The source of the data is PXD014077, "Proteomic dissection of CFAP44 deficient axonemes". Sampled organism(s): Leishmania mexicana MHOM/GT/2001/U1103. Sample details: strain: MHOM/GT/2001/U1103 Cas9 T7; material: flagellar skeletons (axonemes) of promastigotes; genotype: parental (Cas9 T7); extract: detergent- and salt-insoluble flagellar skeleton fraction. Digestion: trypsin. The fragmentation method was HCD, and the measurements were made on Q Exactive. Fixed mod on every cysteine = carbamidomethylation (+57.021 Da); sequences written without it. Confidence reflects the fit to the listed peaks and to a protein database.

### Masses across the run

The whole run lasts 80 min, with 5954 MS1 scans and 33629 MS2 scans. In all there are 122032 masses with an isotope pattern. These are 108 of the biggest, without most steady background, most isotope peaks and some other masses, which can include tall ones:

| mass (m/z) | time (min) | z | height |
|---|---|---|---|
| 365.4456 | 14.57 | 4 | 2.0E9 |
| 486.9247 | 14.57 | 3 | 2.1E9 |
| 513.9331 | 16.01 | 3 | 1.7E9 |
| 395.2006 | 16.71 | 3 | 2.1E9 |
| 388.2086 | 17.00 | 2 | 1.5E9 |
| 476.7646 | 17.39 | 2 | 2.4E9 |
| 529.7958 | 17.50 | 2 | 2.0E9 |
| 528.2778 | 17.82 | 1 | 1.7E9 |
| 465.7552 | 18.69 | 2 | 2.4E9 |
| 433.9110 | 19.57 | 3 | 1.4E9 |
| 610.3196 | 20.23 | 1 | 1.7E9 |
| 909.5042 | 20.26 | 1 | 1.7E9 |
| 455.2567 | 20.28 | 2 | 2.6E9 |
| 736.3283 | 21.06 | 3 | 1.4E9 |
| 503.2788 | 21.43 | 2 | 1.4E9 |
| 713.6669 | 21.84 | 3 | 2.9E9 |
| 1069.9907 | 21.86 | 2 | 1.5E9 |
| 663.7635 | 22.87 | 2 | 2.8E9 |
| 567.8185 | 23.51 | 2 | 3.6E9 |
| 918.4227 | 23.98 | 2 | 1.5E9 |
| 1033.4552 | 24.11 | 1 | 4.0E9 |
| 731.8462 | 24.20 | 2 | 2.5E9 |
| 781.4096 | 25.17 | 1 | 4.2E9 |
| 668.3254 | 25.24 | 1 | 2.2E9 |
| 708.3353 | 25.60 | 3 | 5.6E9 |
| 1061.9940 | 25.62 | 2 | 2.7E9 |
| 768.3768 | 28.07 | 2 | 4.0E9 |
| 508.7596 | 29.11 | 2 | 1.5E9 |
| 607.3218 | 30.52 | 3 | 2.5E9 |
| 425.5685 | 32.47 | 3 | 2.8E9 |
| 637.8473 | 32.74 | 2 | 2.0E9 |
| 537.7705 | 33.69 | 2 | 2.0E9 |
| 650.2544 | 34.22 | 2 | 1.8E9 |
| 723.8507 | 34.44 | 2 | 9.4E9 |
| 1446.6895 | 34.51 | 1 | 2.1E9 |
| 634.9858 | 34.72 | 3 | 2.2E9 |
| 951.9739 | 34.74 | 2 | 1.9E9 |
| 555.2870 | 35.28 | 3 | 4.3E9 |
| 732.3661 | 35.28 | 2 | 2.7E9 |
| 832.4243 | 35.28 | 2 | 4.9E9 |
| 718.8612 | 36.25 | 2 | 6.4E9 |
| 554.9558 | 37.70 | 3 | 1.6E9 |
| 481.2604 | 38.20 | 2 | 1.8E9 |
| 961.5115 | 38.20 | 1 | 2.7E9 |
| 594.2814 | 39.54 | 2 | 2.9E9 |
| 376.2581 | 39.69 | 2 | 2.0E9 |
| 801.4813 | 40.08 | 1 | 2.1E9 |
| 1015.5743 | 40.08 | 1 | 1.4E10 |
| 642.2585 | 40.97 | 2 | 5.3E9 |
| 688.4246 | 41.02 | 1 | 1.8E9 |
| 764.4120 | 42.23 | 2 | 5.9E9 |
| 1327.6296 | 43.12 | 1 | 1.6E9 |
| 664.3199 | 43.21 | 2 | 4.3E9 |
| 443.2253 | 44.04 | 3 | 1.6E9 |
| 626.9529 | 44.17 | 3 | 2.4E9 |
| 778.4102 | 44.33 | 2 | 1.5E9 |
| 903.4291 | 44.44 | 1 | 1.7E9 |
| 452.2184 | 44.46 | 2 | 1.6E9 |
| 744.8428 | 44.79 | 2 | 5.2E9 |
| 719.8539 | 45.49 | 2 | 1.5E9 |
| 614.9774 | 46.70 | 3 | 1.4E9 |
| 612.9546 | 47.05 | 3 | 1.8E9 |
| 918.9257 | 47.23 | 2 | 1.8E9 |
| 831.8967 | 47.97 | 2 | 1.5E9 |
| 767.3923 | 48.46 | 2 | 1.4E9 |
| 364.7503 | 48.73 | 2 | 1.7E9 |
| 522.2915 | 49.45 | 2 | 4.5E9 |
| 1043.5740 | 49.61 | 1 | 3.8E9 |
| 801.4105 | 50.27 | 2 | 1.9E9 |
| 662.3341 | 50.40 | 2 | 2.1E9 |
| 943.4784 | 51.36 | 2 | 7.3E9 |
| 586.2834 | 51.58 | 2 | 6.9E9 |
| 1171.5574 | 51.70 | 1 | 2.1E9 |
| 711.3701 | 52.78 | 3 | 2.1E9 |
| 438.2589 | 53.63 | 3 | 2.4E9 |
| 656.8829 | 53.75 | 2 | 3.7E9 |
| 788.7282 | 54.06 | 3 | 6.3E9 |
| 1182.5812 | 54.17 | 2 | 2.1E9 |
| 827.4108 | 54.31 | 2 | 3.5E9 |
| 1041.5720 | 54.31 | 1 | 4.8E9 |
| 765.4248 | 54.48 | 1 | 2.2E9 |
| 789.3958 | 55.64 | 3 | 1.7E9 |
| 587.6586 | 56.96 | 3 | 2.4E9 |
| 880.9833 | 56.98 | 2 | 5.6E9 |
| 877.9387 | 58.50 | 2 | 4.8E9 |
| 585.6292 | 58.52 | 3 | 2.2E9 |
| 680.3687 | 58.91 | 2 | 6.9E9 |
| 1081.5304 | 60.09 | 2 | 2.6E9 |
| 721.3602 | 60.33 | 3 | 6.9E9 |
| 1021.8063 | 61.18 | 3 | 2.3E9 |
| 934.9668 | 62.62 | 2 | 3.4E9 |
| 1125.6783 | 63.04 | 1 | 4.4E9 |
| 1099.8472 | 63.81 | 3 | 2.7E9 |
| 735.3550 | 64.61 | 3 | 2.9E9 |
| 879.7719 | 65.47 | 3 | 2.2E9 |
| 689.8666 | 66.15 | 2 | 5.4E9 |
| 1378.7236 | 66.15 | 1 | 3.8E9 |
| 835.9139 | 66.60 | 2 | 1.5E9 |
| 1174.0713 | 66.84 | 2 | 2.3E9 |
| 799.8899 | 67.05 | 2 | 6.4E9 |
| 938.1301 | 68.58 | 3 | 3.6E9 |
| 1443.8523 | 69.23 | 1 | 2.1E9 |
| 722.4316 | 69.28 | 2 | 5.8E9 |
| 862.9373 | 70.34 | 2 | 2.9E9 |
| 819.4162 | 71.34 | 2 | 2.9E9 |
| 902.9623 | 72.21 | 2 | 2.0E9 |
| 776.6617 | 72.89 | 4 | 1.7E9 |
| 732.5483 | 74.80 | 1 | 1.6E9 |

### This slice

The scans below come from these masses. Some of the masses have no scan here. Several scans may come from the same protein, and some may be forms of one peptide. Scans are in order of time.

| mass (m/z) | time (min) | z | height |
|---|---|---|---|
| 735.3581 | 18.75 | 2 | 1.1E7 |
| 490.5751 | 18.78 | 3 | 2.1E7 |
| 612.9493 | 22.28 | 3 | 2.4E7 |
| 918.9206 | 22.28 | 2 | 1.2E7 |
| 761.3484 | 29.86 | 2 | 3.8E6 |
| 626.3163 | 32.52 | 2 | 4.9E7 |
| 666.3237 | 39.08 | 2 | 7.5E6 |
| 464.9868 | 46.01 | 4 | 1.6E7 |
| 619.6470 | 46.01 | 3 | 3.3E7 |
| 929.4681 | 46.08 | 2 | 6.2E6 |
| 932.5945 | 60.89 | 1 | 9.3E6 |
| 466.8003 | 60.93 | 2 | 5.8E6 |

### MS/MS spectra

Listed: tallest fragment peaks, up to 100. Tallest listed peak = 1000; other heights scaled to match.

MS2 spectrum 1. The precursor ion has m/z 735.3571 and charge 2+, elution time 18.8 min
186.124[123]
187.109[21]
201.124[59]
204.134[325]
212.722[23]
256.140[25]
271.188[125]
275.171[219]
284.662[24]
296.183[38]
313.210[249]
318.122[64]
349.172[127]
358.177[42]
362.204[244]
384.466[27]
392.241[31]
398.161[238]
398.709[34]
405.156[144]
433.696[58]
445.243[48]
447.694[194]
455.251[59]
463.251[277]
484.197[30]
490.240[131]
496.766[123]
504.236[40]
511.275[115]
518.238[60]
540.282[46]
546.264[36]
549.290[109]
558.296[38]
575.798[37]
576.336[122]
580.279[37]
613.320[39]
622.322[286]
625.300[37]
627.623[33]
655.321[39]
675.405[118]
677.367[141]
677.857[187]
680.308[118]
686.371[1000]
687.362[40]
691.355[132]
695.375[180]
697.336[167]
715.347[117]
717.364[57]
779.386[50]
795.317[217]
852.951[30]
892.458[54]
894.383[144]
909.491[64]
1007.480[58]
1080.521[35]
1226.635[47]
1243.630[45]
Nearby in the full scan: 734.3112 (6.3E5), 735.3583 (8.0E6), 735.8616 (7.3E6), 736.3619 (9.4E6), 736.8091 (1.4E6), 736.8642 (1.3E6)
Possible peptides:
* RRES[+79.9663]ADVITSAGK - 98%
Annotated peaks: 186.124 = y2-18, 187.109 = y2-17, 204.134 = y2, 275.171 = y3, 296.183 = b2-17, 313.210 = b2, 349.172 = b6-98^2, 362.204 = y4, 398.161 = b6^2, 398.709 = b7-98^2, 445.243 = y5-18, 447.694 = b7^2, 455.251 = b8-98^2, 463.251 = y5, 504.236 = b8^2, 511.275 = b4-98, 549.290 = b10-98^2, 576.336 = y6, 613.320 = b12-98^2, 675.405 = y7, 686.371 = parent-98^2, 697.336 = b6-98, 795.317 = b6, 894.383 = b7, 909.491 = b8-98

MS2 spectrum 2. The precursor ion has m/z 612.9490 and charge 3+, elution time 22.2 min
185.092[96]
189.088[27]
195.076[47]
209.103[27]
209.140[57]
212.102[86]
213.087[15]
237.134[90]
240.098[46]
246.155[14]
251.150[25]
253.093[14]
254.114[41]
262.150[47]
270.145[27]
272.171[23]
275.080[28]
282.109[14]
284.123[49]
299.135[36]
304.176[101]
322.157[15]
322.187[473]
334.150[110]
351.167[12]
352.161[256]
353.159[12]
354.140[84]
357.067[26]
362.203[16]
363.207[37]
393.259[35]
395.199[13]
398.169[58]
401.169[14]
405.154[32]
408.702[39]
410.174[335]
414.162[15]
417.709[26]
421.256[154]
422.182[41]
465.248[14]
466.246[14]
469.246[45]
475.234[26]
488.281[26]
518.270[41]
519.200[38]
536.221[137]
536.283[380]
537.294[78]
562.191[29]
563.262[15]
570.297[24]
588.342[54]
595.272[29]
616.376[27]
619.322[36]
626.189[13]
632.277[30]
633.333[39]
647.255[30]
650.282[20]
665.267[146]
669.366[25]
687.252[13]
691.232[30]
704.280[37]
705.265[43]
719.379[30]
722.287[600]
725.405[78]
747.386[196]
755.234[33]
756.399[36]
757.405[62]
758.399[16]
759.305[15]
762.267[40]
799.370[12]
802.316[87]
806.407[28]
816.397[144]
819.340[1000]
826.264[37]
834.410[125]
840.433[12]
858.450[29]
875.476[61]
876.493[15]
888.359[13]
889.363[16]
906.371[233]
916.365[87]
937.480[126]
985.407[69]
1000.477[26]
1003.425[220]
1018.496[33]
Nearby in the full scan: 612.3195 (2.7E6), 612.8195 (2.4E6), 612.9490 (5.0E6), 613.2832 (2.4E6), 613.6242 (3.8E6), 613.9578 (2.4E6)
Possible peptides:
* AIHVDPNSPSPGENCSR - 99%
Annotated peaks: 185.092 = int(SP), 209.140 = int(HV-28), 212.102 = int(PN), 213.087 = int(DP), 237.134 = int(HV), 251.150 = int(IH), 262.150 = y2, 275.080 = int(NC), 284.123 = int(PGE), 299.135 = int(PNS), 304.176 = b3-18, 322.187 = b3, 352.161 = int(HVD), 393.259 = a4, 398.169 = int(PGEN), 401.169 = y7-18^2, 405.154 = y3-17, 408.702 = b8-18^2, 410.174 = y7^2, 414.162 = int(DPNS), 417.709 = b8^2, 421.256 = b4, 422.182 = y3, 465.248 = int(IHVD), 518.270 = b5-18, 519.200 = y4-17, 536.221 = y4, 536.283 = b5, 633.333 = b6, 647.255 = y5-18, 665.267 = y5, 704.280 = y6-18, 705.265 = y6-17, 722.287 = y6, 802.316 = y7-17, 816.397 = b8-18, 819.340 = y7, 834.410 = b8, 888.359 = y8-18, 906.371 = y8, 985.407 = y9-18, 1000.477 = b10-18, 1003.425 = y9, 1018.496 = b10
Likely interfering peptide: TSVPDHSIVNR/2 at m/z 612.82, with 189.088 = b2, 588.342 = y5, 725.405 = y6, 840.433 = y7, 937.480 = y8

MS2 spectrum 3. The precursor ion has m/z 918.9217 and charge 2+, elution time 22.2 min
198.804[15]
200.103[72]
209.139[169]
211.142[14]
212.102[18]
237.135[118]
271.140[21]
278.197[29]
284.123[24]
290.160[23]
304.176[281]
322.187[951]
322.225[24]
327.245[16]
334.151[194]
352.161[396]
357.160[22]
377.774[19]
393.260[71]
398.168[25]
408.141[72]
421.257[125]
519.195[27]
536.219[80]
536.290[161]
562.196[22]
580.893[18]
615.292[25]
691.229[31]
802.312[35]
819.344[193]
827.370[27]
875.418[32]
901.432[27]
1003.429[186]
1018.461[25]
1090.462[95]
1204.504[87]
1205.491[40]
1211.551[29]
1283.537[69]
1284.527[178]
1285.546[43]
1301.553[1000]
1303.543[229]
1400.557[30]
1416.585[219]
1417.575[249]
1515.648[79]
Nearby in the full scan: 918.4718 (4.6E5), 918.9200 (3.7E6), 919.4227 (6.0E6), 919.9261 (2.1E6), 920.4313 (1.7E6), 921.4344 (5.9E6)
Same neutral mass as scan 2, in a different charge state and at about the same time. Shared peaks include scan 2's b3, b4, y7 and y9.
Possible peptides:
* AIHVDPNSPSPGENCSR - 99%
Annotated peaks: 209.139 = int(HV-28), 212.102 = int(PN), 237.135 = int(HV), 284.123 = int(PGE), 304.176 = b3-18, 322.187 = b3, 352.161 = int(HVD), 393.260 = a4, 398.168 = int(PGEN), 421.257 = b4, 519.195 = y4-17, 802.312 = y7-17, 819.344 = y7, 1003.429 = y9, 1090.462 = y10, 1204.504 = y11, 1283.537 = y12-18, 1284.527 = y12-17, 1301.553 = y12, 1416.585 = y13, 1515.648 = y14

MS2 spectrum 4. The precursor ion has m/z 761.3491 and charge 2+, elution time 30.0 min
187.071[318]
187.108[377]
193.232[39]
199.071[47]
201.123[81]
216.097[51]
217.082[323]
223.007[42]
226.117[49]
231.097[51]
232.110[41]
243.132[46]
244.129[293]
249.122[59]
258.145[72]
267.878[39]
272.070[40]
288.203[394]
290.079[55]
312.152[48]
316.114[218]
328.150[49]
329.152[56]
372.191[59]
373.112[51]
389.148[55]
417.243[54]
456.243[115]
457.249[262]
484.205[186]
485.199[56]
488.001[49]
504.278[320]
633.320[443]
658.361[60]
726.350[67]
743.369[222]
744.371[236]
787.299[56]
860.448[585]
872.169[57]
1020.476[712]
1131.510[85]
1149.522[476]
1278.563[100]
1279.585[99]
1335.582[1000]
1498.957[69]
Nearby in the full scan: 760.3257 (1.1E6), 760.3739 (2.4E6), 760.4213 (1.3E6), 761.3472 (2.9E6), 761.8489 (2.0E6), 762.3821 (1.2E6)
Possible peptides:
* SVGEECVQESELR - 99%
Annotated peaks: 187.071 = int(GE), 187.108 = b2, 199.071 = int(ES-18), 217.082 = int(ES), 226.117 = b3-18, 243.132 = int(EL), 244.129 = b3, 272.070 = int(EC-18), 288.203 = y2, 290.079 = int(EC), 316.114 = int(GEE), 372.191 = y6-18^2, 389.148 = int(ECV), 417.243 = y3, 484.205 = b5-18, 504.278 = y4, 633.320 = y5, 743.369 = y6-18, 860.448 = y7, 1020.476 = y8, 1131.510 = y9-18, 1149.522 = y9, 1278.563 = y10, 1335.582 = y11

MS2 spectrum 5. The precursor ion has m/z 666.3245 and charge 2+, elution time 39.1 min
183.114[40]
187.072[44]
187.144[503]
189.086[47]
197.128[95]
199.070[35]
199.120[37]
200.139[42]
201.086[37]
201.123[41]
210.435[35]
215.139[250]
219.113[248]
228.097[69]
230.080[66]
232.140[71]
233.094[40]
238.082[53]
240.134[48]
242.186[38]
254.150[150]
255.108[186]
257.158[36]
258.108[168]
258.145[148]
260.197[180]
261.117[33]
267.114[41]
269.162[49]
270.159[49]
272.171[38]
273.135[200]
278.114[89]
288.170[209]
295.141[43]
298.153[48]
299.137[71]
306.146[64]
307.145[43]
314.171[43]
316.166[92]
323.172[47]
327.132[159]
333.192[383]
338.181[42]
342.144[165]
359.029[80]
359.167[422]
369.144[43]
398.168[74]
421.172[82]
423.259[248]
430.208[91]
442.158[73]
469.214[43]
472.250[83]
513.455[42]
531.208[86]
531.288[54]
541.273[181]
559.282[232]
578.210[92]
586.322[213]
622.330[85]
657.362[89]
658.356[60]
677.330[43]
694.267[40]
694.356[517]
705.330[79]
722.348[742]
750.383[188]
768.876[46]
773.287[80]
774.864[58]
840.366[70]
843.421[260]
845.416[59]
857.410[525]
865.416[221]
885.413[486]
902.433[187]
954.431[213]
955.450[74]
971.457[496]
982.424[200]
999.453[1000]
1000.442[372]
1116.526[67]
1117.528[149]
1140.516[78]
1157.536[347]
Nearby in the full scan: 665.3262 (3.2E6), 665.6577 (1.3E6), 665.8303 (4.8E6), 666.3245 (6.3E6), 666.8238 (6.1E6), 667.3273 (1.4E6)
Possible peptides:
* RSDLSYYNWK - 99%
Annotated peaks: 316.166 = y2-17, 333.192 = y2, 342.144 = b3-17, 359.167 = b3, 430.208 = y3-17, 472.250 = b4, 531.288 = a5, 541.273 = b5-18, 559.282 = b5, 694.356 = a6, 705.330 = b6-17, 722.348 = b6, 857.410 = a7, 885.413 = b7, 971.457 = a8, 982.424 = b8-17, 999.453 = b8, 1157.536 = y9-18

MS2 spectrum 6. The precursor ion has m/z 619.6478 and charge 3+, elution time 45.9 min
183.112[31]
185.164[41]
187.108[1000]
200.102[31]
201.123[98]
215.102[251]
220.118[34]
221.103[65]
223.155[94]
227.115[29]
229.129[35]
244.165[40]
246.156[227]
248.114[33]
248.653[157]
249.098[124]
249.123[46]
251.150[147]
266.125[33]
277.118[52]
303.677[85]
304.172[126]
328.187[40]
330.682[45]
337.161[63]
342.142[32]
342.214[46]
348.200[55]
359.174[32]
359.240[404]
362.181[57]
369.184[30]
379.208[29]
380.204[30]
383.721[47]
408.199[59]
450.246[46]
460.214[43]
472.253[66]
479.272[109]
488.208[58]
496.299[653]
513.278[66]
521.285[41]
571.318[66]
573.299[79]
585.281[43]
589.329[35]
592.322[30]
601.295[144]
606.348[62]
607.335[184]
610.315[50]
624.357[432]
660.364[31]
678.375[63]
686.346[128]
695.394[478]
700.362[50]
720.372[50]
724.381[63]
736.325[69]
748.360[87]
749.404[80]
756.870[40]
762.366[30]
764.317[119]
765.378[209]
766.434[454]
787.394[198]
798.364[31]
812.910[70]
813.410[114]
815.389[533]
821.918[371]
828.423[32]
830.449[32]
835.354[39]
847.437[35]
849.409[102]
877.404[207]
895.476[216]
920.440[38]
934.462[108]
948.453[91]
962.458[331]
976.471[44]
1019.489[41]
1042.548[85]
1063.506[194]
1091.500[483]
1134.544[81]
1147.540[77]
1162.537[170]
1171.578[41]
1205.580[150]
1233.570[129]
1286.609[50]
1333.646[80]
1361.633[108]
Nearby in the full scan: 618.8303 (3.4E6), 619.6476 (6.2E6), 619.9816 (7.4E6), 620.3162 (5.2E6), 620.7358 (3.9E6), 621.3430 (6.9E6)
Possible peptides:
* DVLSRDEFEAAQHLAR - 99%
Annotated peaks: 183.112 = int(LS-18), 187.108 = a2, 200.102 = int(AQ), 201.123 = int(LS), 215.102 = b2, 223.155 = int(HL-28), 229.129 = y2-17, 246.156 = y2, 248.653 = y4^2, 249.123 = int(EF-28), 251.150 = int(HL), 266.125 = int(QH), 277.118 = int(EF), 304.172 = y5-17^2, 328.187 = b3, 337.161 = int(AQH), 342.214 = y3-17, 348.200 = y6^2, 359.240 = y3, 379.208 = int(QHL), 383.721 = y7^2, 408.199 = b7^2, 450.246 = int(AQHL), 472.253 = int(LSRD), 479.272 = y4-17, 488.208 = int(SRDE), 496.299 = y4, 571.318 = b5, 607.335 = y5-17, 624.357 = y5, 686.346 = b6, 695.394 = y6, 749.404 = y7-17, 756.870 = y13-17^2, 765.378 = y13^2, 766.434 = y7, 787.394 = a7, 798.364 = b7-17, 812.910 = y14-18^2, 813.410 = y14-17^2, 815.389 = b7, 821.918 = y14^2, 895.476 = y8, 934.462 = a8, 962.458 = b8, 1042.548 = y9, 1063.506 = a9, 1091.500 = b9, 1134.544 = a10, 1162.537 = b10, 1171.578 = y10, 1205.580 = a11, 1233.570 = b11, 1286.609 = y11, 1333.646 = a12, 1361.633 = b12

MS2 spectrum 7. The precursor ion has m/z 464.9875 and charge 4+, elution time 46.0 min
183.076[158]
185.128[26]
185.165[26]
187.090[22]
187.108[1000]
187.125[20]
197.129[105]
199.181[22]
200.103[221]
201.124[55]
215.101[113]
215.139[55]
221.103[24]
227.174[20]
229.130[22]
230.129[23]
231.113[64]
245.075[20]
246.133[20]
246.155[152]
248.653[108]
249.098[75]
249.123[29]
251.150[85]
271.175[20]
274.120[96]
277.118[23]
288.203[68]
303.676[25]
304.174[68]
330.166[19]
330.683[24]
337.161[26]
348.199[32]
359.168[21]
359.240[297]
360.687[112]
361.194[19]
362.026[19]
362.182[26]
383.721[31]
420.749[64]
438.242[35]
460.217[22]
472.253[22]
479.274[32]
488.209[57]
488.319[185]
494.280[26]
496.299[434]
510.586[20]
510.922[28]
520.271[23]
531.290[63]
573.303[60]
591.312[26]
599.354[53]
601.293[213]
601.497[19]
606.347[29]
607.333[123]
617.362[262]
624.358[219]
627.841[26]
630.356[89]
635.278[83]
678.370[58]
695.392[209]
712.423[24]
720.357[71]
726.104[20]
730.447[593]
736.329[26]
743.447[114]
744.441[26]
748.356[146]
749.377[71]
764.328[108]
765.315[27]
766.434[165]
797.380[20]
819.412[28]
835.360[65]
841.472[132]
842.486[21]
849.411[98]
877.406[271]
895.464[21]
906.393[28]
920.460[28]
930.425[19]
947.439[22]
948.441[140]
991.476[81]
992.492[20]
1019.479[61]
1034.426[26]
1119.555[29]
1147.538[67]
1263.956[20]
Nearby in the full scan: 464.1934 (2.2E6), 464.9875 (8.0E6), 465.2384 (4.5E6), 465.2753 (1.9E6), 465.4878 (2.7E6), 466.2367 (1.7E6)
Same neutral mass as scan 6, at another charge and at about the same time. Recurring here: scan 6's y4, y4^2, y5, y6, y6^2, y7, y7^2 and y8.
Possible peptides:
* DVLSRDEFEAAQHLAR - 99%
Annotated peaks: 187.108 = a2, 215.101 = b2, 229.130 = y2-17, 246.155 = y2, 248.653 = y4^2, 304.174 = y5-17^2, 337.161 = int(AQH), 348.199 = y6^2, 359.168 = int(SRD), 359.240 = y3, 383.721 = y7^2, 472.253 = int(LSRD), 479.274 = y4-17, 488.209 = int(SRDE), 496.299 = y4, 510.586 = y13^3, 510.922 = y13^3 M+1, 607.333 = y5-17, 624.358 = y5, 678.370 = y6-17, 695.392 = y6, 766.434 = y7, 797.380 = b7-18, 895.464 = y8

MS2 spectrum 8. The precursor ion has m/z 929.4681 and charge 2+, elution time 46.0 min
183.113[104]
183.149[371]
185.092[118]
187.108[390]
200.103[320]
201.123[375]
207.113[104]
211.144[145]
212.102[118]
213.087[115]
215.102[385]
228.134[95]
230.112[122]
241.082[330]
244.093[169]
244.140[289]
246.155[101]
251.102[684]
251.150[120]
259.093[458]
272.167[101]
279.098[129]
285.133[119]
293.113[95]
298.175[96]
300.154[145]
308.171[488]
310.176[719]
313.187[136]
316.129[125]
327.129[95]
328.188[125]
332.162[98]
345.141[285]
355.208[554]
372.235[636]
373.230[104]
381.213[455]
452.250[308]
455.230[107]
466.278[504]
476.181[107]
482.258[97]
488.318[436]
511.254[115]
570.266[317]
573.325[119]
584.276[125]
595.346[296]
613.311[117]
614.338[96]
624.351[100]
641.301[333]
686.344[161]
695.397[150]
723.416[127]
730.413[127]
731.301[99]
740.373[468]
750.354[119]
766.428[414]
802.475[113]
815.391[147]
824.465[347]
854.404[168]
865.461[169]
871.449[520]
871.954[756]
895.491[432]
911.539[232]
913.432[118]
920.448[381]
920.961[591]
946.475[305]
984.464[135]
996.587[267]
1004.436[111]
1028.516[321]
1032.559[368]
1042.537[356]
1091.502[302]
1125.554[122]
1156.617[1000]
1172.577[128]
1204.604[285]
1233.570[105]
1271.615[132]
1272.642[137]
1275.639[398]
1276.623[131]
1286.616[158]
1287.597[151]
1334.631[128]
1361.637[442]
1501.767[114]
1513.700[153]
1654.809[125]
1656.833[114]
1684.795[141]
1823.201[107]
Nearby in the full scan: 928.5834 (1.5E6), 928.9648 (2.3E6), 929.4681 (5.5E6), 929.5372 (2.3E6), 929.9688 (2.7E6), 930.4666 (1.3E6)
Possible peptides:
* DVLSRDEFEAAQHLAR picked at isotope +1 - 99%
Annotated peaks: 187.108 = a2, 215.102 = b2, 246.155 = y2, 310.176 = b3-18, 328.188 = b3, 624.351 = y5, 686.344 = b6, 695.397 = y6, 766.428 = y7, 815.391 = b7, 871.449 = y15^2, 871.954 = y15^2 M+1, 895.491 = y8, 920.448 = parent-17^2, 1042.537 = y9, 1091.502 = b9, 1233.570 = b11, 1286.616 = y11, 1361.637 = b12

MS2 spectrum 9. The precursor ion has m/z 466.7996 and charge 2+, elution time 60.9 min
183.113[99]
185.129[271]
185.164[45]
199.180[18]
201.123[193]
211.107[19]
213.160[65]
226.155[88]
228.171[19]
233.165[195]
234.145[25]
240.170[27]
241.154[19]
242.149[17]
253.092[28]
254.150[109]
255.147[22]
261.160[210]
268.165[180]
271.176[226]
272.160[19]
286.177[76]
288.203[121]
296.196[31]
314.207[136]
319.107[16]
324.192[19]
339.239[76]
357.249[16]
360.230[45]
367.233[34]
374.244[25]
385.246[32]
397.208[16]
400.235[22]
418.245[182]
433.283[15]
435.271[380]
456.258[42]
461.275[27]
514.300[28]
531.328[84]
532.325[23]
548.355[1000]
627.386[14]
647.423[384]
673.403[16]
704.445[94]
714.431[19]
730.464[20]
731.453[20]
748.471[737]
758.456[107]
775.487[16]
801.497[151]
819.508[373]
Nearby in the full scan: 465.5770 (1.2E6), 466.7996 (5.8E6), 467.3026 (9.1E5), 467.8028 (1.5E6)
Possible peptides:
* LATVLFLR - 99%
Annotated peaks: 183.113 = int(TV-18), 185.129 = b2, 185.164 = int(VL-28), 201.123 = int(TV), 213.160 = int(VL), 233.165 = int(LF-28), 254.150 = int(ATV-18), 261.160 = int(LF), 268.165 = b3-18, 271.176 = y2-17, 272.160 = int(ATV), 286.177 = b3, 288.203 = y2, 296.196 = int(TVL-18), 314.207 = int(TVL), 357.249 = a4, 360.230 = int(VLF), 367.233 = b4-18, 374.244 = int(LFL), 385.246 = b4, 418.245 = y3-17, 435.271 = y3, 461.275 = int(TVLF), 531.328 = y4-17, 548.355 = y4, 627.386 = b6-18, 647.423 = y5, 730.464 = y6-18, 748.471 = y6, 801.497 = y7-18, 819.508 = y7

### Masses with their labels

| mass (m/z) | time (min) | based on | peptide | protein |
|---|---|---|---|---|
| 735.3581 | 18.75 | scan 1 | RRES[+79.9663]ADVITSAGK | Cilia- and flagella-associated protein 299 (E9AMS9) |
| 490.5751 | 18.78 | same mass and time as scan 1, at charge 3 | RRES[+79.9663]ADVITSAGK | Cilia- and flagella-associated protein 299 (E9AMS9) |
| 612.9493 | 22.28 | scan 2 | AIHVDPNSPSPGENCSR | Cilia- and flagella-associated protein 299 (E9AMS9) |
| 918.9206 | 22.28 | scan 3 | AIHVDPNSPSPGENCSR | Cilia- and flagella-associated protein 299 (E9AMS9) |
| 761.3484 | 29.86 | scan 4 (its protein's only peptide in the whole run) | SVGEECVQESELR | tyrosine--tRNA ligase (E9APY5) (rests on one peptide) |
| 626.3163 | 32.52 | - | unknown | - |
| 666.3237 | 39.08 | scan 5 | RSDLSYYNWK | Cilia- and flagella-associated protein 299 (E9AMS9) |
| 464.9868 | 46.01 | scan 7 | DVLSRDEFEAAQHLAR | Cilia- and flagella-associated protein 299 (E9AMS9) |
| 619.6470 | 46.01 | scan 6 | DVLSRDEFEAAQHLAR | Cilia- and flagella-associated protein 299 (E9AMS9) |
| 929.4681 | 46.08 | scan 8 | DVLSRDEFEAAQHLAR picked at isotope +1 | Cilia- and flagella-associated protein 299 (E9AMS9) |
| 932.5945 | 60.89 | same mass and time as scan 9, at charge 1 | LATVLFLR | Cilia- and flagella-associated protein 299 (E9AMS9) |
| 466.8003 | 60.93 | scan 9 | LATVLFLR | Cilia- and flagella-associated protein 299 (E9AMS9) |

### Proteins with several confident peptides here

- Scans 1, 2, 3, 5, 6, 7, 8 and 9: 5 peptides of Cilia- and flagella-associated protein 299 (LMXM_09_0780, E9AMS9). These scans cover residues 70-85, 91-103, 126-133, 170-179 and 211-227 of its 249 residues.